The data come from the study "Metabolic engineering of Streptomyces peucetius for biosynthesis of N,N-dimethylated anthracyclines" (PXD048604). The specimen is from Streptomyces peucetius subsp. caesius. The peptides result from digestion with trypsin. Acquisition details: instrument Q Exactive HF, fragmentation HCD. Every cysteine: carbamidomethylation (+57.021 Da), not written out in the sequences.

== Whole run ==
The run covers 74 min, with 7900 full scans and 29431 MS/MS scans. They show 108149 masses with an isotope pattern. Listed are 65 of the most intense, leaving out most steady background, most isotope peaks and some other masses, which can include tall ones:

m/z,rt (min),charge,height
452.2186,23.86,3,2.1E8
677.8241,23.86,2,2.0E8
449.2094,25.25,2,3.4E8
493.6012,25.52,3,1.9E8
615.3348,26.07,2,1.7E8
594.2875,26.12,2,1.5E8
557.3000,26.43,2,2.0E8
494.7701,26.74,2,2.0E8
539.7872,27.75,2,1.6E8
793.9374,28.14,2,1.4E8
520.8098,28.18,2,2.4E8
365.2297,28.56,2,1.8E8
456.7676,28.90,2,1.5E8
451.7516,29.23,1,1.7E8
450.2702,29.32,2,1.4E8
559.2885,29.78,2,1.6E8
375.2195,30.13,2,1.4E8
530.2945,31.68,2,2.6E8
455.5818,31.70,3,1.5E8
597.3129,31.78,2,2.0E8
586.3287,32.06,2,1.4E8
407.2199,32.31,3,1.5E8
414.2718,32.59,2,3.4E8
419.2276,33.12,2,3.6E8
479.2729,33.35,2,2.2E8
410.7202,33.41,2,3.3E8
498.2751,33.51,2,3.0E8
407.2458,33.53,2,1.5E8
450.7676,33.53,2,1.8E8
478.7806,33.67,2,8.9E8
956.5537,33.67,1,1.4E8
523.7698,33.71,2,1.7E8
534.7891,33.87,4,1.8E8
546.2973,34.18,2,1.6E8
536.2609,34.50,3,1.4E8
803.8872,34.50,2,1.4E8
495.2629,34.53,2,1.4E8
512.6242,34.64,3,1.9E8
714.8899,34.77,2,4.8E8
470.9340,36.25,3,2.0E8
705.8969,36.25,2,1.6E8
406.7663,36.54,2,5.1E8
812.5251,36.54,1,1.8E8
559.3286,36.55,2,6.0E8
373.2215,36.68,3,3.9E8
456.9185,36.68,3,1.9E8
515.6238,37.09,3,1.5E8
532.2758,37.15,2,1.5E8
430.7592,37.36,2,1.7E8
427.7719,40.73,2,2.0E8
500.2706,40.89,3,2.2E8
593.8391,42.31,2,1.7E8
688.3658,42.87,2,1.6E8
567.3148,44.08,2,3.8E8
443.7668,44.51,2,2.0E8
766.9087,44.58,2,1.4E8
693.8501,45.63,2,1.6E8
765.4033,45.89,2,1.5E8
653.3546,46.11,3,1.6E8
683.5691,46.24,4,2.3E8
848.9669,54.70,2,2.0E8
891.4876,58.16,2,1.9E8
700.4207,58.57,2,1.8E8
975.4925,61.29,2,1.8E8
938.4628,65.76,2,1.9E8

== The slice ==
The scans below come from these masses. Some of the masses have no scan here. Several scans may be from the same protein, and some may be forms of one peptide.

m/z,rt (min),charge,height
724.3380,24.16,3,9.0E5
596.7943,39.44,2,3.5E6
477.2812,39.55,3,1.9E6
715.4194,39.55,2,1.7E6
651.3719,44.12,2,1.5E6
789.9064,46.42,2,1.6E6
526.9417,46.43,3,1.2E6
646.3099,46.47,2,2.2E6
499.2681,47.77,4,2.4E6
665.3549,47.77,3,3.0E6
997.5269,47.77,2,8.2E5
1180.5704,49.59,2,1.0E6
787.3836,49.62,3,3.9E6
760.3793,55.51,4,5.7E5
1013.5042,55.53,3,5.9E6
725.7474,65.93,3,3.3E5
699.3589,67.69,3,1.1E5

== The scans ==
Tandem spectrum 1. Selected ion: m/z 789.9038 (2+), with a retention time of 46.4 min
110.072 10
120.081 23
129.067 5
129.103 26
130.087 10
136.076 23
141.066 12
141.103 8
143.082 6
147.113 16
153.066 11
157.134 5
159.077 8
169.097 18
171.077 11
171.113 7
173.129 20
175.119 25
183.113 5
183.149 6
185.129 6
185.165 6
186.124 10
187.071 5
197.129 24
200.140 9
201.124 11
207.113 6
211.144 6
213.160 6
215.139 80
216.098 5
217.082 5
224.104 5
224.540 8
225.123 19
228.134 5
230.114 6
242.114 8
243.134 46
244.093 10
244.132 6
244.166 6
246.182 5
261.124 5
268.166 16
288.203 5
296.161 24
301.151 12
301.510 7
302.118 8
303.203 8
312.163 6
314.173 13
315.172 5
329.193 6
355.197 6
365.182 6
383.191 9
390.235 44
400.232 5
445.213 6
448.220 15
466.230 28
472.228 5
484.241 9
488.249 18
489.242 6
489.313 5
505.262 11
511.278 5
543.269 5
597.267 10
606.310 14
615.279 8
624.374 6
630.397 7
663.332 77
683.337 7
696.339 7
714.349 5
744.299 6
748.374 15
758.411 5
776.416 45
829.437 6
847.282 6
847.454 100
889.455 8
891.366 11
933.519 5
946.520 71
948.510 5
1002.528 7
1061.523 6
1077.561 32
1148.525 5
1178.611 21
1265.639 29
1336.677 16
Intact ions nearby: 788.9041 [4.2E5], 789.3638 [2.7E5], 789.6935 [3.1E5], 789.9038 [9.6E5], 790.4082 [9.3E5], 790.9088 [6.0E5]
Labelled peaks:
y1-H2O	129.103
y1-NH3	130.087
int AS-H2O	141.066
y1	147.113
int LA-CO	157.134
int AS	159.077
int VA	171.113
int LA	185.129
a2	215.139
int TD	217.082
b2-H2O	225.123
b2	243.134
y2	246.182
b3-H2O	296.161
y3	303.203
b3	314.173
b4-H2O	383.191
y4	390.235
b5-H2O	484.241
y5	505.262
y6	606.310
b6-H2O	615.279
y7	663.332
b7-H2O	714.349
y8-H2O	758.411
y8	776.416
y9-H2O	829.437
y9	847.454
y10	946.520
y11	1077.561
y12	1178.611
y13	1265.639
y14	1336.677
Proposed sequence: ELASTMVALGTDSGVK [90%]

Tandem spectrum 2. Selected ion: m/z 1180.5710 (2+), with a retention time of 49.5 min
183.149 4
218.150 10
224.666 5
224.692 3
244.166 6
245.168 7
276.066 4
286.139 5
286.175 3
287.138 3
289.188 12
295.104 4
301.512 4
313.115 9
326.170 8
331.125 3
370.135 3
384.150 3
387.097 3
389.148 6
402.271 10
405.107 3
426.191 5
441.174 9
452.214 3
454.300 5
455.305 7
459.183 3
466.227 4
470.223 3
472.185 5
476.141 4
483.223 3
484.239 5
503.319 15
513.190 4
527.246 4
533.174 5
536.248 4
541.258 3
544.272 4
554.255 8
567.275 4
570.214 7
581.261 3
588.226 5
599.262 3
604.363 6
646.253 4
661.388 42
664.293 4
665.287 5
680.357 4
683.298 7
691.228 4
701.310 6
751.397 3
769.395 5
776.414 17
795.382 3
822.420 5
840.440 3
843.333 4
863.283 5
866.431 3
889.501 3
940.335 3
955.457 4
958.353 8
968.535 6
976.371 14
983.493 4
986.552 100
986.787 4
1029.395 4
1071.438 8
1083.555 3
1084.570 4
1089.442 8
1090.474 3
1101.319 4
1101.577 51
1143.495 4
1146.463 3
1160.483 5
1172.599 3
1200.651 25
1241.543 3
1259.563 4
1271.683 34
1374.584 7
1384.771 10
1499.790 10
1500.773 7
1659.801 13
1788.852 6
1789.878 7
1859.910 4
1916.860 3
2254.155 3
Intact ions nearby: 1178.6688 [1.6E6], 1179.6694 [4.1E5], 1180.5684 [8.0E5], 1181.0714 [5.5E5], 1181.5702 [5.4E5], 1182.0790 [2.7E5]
Labelled peaks:
y2	218.150
int CD	276.066
b3	286.139
int TLA	286.175
y3	289.188
int DPI	326.170
int GDGT	331.125
int ECD-H2O	387.097
int CDI	389.148
y4	402.271
int ECD	405.107
b5-H2O	426.191
int AECD	476.141
b6-H2O	483.223
int PIDGT	484.239
y5	503.319
b7-H2O	554.255
y6	604.363
y7	661.388
b8-H2O	683.298
b8	701.310
y8	776.414
b9-H2O	843.333
y9	889.501
b10-H2O	958.353
y10-H2O	968.535
b10	976.371
y10	986.552
b11-H2O	1071.438
y11-H2O	1083.555
b11	1089.442
y11	1101.577
b12	1160.483
y12	1200.651
b13-H2O	1241.543
b13	1259.563
y13	1271.683
b14	1374.584
y14	1384.771
y15	1499.790
y16	1659.801
y17	1788.852
y18	1859.910
Proposed sequence: IGDGTGAECDIAVDPIDGTTLAAK [99%]

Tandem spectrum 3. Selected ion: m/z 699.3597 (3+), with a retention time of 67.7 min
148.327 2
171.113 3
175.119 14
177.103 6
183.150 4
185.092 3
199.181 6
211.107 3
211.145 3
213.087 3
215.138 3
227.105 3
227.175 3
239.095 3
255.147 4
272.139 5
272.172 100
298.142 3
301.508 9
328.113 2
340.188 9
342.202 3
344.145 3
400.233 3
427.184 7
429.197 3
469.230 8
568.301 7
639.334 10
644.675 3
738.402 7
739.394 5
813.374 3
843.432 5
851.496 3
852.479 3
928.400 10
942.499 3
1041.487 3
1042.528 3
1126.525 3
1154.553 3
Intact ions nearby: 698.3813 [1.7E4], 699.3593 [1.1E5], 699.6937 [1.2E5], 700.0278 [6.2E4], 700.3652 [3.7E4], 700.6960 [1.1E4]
Labelled peaks: no assignments
Proposed sequence: no confident match

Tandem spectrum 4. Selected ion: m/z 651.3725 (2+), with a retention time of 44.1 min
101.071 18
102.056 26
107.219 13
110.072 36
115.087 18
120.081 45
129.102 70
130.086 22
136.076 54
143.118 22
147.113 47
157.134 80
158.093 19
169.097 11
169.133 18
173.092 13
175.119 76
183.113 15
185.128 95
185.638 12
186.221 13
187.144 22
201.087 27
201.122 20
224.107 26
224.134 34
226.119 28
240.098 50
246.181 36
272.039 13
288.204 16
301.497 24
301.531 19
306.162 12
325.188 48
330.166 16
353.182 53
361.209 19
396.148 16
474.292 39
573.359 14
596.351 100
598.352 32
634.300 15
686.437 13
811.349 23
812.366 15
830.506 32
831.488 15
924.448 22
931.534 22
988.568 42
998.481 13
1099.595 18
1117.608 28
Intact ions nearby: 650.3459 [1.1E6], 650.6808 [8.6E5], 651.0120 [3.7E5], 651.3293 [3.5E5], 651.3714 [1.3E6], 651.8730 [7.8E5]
Labelled peaks:
immonium E	102.056
y1-H2O	129.102
y1-NH3	130.086
y1	147.113
a2	157.134
b2	185.128
y2	246.181
b4-H2O	353.182
y3	361.209
y4	474.292
y5	573.359
y6	686.437
y8	830.506
y9	931.534
y10	988.568
y11-H2O	1099.595
y11	1117.608
Proposed sequence: IAEGTGSLVLDVK [99%]

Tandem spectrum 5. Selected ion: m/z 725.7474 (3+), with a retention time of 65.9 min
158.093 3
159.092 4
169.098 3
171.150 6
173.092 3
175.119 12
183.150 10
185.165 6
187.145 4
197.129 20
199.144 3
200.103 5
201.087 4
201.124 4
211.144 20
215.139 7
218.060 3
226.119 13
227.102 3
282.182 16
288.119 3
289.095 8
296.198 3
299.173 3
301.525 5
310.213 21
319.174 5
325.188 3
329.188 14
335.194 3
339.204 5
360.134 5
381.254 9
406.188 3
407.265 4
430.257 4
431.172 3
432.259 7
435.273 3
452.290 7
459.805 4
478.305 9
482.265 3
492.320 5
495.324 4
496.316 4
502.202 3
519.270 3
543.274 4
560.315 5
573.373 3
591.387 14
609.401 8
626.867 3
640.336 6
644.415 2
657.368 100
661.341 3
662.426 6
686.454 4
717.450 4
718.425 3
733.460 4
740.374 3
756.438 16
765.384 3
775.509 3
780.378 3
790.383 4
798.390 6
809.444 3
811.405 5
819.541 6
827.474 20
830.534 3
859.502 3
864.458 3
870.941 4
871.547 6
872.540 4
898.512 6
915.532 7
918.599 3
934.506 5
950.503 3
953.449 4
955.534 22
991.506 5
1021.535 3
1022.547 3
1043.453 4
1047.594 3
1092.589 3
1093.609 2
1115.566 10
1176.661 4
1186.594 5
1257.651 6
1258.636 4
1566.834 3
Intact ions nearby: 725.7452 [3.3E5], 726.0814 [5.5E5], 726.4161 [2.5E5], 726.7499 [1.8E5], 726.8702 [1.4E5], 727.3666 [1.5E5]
Labelled peaks:
y1-NH3	158.093
int AP	169.098
y1	175.119
int LP-CO	183.150
a2	187.145
b2-H2O	197.129
int GAA	200.103
int LS	201.124
int LP	211.144
b2	215.139
int CG	218.060
int PQ	226.119
int PLA	282.182
int ACG	289.095
int GAAV	299.173
b3-H2O	310.213
y3	319.174
int VPQ	325.188
y6(2+)	329.188
int PQL	339.204
int AACG	360.134
int APLV	381.254
b4-H2O	407.265
y4	432.259
int PLVAA	452.290
int PLAPL	492.320
y5	560.315
b6-H2O	591.387
b6	609.401
y6-NH3	640.336
y6	657.368
y7	756.438
b8	819.541
y8	827.474
y9	898.512
b9	918.599
y10	955.534
y11	1115.566
y12	1186.594
y13	1257.651
y16	1566.834
Proposed sequence: ITLPLAPLVAACGAAVPQLSGR [98%]

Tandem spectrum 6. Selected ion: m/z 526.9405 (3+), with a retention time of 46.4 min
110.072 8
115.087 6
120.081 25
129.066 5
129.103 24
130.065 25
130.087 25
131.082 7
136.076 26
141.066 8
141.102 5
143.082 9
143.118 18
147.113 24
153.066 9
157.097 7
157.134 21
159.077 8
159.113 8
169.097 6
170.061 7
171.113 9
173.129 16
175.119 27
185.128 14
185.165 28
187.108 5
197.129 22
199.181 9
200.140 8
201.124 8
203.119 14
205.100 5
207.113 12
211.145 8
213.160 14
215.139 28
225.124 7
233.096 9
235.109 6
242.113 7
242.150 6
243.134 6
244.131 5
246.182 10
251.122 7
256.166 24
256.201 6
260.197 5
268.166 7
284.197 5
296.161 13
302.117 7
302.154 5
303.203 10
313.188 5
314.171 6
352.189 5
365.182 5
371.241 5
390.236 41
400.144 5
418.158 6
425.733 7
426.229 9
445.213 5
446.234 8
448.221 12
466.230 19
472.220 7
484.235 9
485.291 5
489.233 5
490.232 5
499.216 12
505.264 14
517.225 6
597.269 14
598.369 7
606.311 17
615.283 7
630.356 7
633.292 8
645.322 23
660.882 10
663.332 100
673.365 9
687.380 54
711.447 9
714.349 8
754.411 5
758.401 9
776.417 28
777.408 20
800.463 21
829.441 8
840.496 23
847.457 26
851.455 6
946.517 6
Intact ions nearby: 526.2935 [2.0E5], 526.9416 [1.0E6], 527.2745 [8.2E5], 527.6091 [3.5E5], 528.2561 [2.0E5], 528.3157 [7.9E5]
The same neutral mass as scan 1, in a different charge state and at about the same time. The peaks in common include that scan's y3, y4, y5, y6, y7, y8, y9 and y10.
Labelled peaks:
y1-H2O	129.103
y1-NH3	130.087
y1	147.113
y4-NH3(2+)	187.108
a2	215.139
b2-H2O	225.124
int ALG	242.150
b2	243.134
y5-H2O(2+)	244.131
y2	246.182
int VAL	284.197
b3-H2O	296.161
int MVA	302.154
y3	303.203
b3	314.171
y4	390.236
y14(3+)	446.234
y5	505.264
y6	606.311
b6-H2O	615.283
b6	633.292
y7-H2O	645.322
y7	663.332
b7-H2O	714.349
y8-H2O	758.401
y8	776.417
y9-H2O	829.441
y9	847.457
y10	946.517
Proposed sequence: ELASTMVALGTDSGVK [99%]

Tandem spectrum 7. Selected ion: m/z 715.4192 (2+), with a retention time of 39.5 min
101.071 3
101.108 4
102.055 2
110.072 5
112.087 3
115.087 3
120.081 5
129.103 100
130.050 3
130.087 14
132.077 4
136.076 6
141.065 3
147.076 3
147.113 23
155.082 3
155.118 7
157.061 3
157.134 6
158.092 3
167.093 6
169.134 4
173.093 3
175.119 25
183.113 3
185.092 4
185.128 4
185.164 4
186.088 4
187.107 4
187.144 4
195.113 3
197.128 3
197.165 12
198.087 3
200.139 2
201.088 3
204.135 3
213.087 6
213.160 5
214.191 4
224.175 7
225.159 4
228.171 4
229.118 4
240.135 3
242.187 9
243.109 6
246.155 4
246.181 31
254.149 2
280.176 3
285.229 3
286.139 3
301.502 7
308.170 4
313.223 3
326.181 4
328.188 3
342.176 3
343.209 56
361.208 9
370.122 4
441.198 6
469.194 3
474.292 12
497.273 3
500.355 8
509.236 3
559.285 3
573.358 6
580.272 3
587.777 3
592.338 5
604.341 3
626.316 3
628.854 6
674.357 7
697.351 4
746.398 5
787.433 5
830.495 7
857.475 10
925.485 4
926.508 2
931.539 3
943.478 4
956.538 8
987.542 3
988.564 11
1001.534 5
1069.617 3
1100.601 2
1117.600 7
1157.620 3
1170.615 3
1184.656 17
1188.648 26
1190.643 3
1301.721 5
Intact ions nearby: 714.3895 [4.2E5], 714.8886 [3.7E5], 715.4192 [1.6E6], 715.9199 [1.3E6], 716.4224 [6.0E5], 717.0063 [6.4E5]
Compared with scan 4, the neutral mass is about 128.09 Da heavier. Shared peaks include that scan's y2, y3, y4, y5, y8, y9, y10 and y11. Shifted by that mass: scan 4's b2 to 313.223 (b3 here).
Labelled peaks:
a1	101.108
immonium E	102.055
y1-H2O	129.103
y1-NH3	130.087
y1	147.113
a2	214.191
b2-H2O	224.175
b2-NH3	225.159
y2-H2O	228.171
b2	242.187
y2	246.181
a3	285.229
b3	313.223
int VLD	328.188
y3	361.208
y4	474.292
y5	573.358
y8	830.495
b9	857.475
y9	931.539
b10	956.538
y10	988.564
b11	1069.617
y11	1117.600
b12	1184.656
y12	1188.648
y13	1301.721
Proposed sequence: KIAEGTGSLVLDVK [99%]

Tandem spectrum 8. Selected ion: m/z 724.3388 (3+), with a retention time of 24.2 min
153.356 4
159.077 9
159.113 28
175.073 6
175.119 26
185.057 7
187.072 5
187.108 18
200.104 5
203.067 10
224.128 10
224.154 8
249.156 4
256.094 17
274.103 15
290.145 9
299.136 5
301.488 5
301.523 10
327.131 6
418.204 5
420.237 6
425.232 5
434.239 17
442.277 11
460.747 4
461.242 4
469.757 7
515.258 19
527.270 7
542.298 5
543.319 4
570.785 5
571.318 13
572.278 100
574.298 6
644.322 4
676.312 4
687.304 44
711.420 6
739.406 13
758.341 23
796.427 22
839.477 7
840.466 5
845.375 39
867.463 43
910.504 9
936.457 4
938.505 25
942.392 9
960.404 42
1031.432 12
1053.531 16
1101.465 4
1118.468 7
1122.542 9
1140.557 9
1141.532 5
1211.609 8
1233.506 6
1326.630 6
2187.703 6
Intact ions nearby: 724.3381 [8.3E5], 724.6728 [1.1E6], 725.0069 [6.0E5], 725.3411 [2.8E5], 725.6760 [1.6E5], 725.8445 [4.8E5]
Labelled peaks: no assignments
Proposed sequence: no reliable match

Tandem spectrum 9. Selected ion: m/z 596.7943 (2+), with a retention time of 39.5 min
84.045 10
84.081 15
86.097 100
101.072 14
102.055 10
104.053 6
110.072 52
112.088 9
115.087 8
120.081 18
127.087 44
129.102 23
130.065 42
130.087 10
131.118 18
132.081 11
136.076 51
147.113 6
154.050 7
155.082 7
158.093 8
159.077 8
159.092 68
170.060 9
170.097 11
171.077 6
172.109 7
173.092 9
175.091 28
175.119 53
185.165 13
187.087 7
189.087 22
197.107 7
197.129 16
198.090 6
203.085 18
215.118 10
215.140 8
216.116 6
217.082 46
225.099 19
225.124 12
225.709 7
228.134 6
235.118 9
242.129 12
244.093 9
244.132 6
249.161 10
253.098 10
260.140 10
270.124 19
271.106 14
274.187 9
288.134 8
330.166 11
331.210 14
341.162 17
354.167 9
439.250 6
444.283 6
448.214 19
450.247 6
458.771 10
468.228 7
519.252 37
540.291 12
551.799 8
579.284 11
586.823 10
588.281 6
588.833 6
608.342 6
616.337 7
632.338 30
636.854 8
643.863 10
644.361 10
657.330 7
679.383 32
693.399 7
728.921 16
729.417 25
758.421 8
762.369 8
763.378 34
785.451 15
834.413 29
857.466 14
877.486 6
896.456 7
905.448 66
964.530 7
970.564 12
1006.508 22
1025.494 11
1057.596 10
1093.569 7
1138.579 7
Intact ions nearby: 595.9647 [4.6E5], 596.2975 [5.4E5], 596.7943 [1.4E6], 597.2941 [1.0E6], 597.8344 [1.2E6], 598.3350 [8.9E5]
Labelled peaks:
immonium E-H2O	84.045
immonium L/I	86.097
immonium E	102.055
immonium M	104.053
immonium R-NH3	112.088
y1-NH3	158.093
immonium W	159.092
y1	175.119
a2	260.140
b2-H2O	270.124
b2	288.134
b3-H2O	341.162
y4	448.214
y5	519.252
precursor-NH3(2+)	588.281
y6	632.338
y7	763.378
y8	834.413
y9	905.448
Proposed sequence: WTAAMIASGER [99%]
Another precursor seems to contribute: LQGDAYIEENIHEVR (3+, m/z 595.96): y2 274.187, y4 540.291, y7 896.456, y8 1025.494, y9 1138.579

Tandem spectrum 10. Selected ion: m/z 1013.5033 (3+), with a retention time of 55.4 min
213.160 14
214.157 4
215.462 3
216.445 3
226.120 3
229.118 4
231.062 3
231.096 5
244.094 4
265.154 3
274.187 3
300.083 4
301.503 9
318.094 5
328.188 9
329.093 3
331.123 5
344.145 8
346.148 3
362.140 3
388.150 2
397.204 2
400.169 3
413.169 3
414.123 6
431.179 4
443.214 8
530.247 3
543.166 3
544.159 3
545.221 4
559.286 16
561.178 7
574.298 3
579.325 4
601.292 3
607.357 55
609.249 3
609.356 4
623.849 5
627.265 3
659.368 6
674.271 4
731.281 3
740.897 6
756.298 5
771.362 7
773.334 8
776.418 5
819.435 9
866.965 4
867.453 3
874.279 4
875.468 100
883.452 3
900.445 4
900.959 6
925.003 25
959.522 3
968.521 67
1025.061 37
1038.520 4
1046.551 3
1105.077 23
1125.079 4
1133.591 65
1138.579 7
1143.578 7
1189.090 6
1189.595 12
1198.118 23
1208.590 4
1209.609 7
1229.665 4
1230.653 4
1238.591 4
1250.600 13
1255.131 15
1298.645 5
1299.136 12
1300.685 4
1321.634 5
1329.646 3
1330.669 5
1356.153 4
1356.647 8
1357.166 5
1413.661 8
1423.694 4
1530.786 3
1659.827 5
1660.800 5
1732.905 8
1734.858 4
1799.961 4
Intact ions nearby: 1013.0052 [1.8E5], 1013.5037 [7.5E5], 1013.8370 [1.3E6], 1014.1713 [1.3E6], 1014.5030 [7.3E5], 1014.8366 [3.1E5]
Labelled peaks:
b2	213.160
int LD	229.118
int DD	231.062
int NE	244.094
y2	274.187
int DDS-H2O	300.083
int DDS	318.094
b3	328.188
int SNE	331.123
int LDD	344.145
int SNEG	388.150
int LDDS	431.179
b4	443.214
b5	530.247
y5	607.357
y11(2+)	623.849
b6-NH3	627.265
y12(2+)	659.368
y13(2+)	740.897
b7	773.334
y14(2+)	776.418
y7	819.435
y16(2+)	875.468
y17(2+)	925.003
y18-H2O(2+)	959.522
y18(2+)	968.521
y19(2+)	1025.061
y20(2+)	1105.077
y21-NH3(2+)	1125.079
y21(2+)	1133.591
y22-NH3(2+)	1189.595
y22(2+)	1198.118
y11-NH3	1229.665
y23(2+)	1255.131
y24(2+)	1298.645
y24(2+) M+1	1299.136
y25(2+)	1356.153
y25(2+) M+1	1356.647
y26(2+)	1413.661
b27-H2O(2+)	1423.694
y16-NH3	1732.905
Proposed sequence: VLDDSNEGCLSVPTAYASLARPDYAVVR [99%]

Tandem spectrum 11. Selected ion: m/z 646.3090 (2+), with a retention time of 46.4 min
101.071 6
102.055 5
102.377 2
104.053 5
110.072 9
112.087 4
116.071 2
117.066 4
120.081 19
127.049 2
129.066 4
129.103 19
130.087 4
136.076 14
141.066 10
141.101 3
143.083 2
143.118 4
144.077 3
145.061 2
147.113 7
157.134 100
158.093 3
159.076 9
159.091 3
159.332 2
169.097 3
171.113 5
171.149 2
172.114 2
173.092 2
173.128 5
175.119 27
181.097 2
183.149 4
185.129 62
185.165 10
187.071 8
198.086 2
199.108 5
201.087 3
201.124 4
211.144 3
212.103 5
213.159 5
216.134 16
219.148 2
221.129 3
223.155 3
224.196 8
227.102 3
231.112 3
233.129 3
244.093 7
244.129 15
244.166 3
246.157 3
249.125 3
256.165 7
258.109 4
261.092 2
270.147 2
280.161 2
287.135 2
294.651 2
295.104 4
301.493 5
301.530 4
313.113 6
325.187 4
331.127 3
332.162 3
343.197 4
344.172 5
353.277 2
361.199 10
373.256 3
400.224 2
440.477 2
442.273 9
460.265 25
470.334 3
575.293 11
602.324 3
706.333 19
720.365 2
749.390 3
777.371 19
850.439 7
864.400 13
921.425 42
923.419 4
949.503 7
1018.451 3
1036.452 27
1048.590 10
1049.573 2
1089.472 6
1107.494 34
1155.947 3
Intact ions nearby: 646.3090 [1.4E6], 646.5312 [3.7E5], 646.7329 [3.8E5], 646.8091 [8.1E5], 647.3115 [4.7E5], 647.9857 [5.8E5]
Labelled peaks:
immonium M	104.053
immonium R-NH3	112.087
int GS-CO	117.066
int GS-H2O	127.049
int SA-H2O	141.066
int GS	145.061
a2	157.134
y1-NH3	158.093
int SA	159.076
immonium W	159.091
y1	175.119
b2	185.129
int AD	187.071
int ADG	244.093
b3	256.165
int ADGS	331.127
y2-NH3	344.172
y2	361.199
y3	460.265
y4	575.293
y5	706.333
y6	777.371
y7	864.400
y8	921.425
y9-H2O	1018.451
y9	1036.452
y10-H2O	1089.472
y10	1107.494
Proposed sequence: ALADGSAMDVWR [99%]

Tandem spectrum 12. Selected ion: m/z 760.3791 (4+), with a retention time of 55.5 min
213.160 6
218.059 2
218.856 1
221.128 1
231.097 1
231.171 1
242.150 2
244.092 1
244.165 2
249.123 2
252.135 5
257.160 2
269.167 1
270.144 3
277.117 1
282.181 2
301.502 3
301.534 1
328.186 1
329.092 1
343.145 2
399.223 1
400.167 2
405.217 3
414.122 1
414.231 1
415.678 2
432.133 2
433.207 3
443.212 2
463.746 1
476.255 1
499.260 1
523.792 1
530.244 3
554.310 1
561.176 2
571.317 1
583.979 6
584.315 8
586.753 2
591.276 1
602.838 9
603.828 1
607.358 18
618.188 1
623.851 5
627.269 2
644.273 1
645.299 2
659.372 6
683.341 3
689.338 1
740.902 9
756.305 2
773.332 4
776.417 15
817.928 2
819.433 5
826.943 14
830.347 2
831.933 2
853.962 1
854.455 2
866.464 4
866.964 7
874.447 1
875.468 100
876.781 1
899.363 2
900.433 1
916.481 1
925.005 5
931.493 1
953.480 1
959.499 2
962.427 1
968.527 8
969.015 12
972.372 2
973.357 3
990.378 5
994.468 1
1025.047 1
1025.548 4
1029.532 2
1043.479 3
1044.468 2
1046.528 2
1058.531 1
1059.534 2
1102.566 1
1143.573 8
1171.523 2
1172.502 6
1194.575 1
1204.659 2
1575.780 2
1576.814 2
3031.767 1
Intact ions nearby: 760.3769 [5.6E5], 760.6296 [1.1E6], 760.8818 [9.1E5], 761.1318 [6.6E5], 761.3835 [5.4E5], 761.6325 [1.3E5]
The same neutral mass as scan 10, in a different charge state and at about the same time. The peaks in common include that scan's y11(2+), y12(2+), y13(2+), y14(2+), y16(2+), y17(2+), y18(2+) and y19(2+).
Labelled peaks:
b2	213.160
int GC	218.059
int NE	244.092
int PTA-H2O	252.135
y2-NH3	257.160
int PTA	270.144
b3	328.186
int DDSN	432.133
int PTAY	433.207
b4	443.212
y9(2+)	523.792
b5	530.244
y10-H2O(2+)	571.317
y16(3+)	583.979
y16(3+) M+1	584.315
int PTAYAS	591.276
y5	607.358
y11(2+)	623.851
b6-NH3	627.269
y12(2+)	659.372
y13(2+)	740.902
b7-NH3	756.305
b7	773.332
y14(2+)	776.417
y15-H2O(2+)	817.928
y7	819.433
y15(2+)	826.943
b8	830.347
y16-H2O(2+)	866.464
y16-NH3(2+)	866.964
y16(2+)	875.468
y17-NH3(2+)	916.481
y17(2+)	925.005
y18-H2O(2+)	959.499
y18(2+)	968.527
b9-H2O	972.372
b9-NH3	973.357
b9	990.378
y19(2+)	1025.047
y9-NH3	1029.532
b11-H2O	1172.502
Proposed sequence: VLDDSNEGCLSVPTAYASLARPDYAVVR [99%]

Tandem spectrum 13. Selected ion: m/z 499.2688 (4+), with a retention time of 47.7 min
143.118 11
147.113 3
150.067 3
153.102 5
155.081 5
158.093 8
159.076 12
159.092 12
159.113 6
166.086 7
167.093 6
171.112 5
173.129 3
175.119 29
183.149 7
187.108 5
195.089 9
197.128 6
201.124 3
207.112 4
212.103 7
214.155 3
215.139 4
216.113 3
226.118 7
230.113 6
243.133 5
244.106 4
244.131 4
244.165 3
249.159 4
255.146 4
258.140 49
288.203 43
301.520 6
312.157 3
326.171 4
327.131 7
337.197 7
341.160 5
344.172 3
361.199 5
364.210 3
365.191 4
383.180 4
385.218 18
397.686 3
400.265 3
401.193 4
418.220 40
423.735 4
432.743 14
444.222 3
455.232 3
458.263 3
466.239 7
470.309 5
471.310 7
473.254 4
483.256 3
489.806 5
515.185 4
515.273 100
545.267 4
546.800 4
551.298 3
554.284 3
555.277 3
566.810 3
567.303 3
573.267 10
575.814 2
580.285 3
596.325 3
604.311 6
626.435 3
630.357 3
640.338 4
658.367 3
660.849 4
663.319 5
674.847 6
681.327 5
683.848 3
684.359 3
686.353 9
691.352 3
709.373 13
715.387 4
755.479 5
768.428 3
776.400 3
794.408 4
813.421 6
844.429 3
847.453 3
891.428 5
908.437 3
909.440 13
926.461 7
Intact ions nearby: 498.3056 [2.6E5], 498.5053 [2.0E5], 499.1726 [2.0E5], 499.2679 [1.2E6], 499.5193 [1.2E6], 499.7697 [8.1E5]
Labelled peaks:
a2	143.118
b2-H2O	153.102
int PG	155.081
y1-NH3	158.093
int TG	159.076
immonium W	159.092
int GH-CO	167.093
b2	171.112
int SI-CO	173.129
y1	175.119
int GH	195.089
int TL-H2O	197.128
int SI	201.124
int TL	215.139
int GW-CO	216.113
int LE	243.133
int GW	244.106
int DK	244.131
y4(2+)	258.140
a4	337.197
int PGW	341.160
y2-NH3	344.172
y2	361.199
b4	365.191
y3-NH3	401.193
y3	418.220
int TLDK	458.263
b5	466.239
y4	515.273
b12-H2O(2+)	566.810
b12-NH3(2+)	567.303
b12(2+)	575.814
b7	580.285
b13(2+)	640.338
b8-H2O	663.319
b14-H2O(2+)	674.847
b8	681.327
b14(2+)	683.848
y6	715.387
b9-H2O	776.400
b9	794.408
y7	844.429
b10-H2O	891.428
b10	909.440
Proposed sequence: GLGHTGGTLDKLESIPGWR [99%]

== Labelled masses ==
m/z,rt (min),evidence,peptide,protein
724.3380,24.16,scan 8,unknown,-
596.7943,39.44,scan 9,WTAAMIASGER,Thymidine phosphorylase (A0ABY6IDU4)
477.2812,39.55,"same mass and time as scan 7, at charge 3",KIAEGTGSLVLDVK,Thymidine phosphorylase (A0ABY6IDU4)
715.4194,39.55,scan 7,KIAEGTGSLVLDVK,Thymidine phosphorylase (A0ABY6IDU4)
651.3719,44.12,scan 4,IAEGTGSLVLDVK,Thymidine phosphorylase (A0ABY6IDU4)
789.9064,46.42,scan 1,ELASTMVALGTDSGVK,Thymidine phosphorylase (A0ABY6IDU4)
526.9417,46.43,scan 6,ELASTMVALGTDSGVK,Thymidine phosphorylase (A0ABY6IDU4)
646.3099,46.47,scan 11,ALADGSAMDVWR,Thymidine phosphorylase (A0ABY6IDU4)
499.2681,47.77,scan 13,GLGHTGGTLDKLESIPGWR,Thymidine phosphorylase (A0ABY6IDU4)
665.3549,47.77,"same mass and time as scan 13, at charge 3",GLGHTGGTLDKLESIPGWR,Thymidine phosphorylase (A0ABY6IDU4)
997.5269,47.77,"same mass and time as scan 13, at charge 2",GLGHTGGTLDKLESIPGWR,Thymidine phosphorylase (A0ABY6IDU4)
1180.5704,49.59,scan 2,IGDGTGAECDIAVDPIDGTTLAAK,-
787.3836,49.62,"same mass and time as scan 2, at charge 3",IGDGTGAECDIAVDPIDGTTLAAK,-
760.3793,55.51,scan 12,VLDDSNEGCLSVPTAYASLARPDYAVVR,def
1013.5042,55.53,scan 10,VLDDSNEGCLSVPTAYASLARPDYAVVR,def
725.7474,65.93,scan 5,ITLPLAPLVAACGAAVPQLSGR,Thymidine phosphorylase (A0ABY6IDU4)
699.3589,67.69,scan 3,unknown,-

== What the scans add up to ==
- Scans 1, 4, 5, 6, 7, 9, 11 and 13: 7 peptides of Thymidine phosphorylase (OGH68_22840, A0ABY6IDU4). These scans cover residues 58-68, 91-131, 188-201, 216-231 and 293-304 of its 425 residues.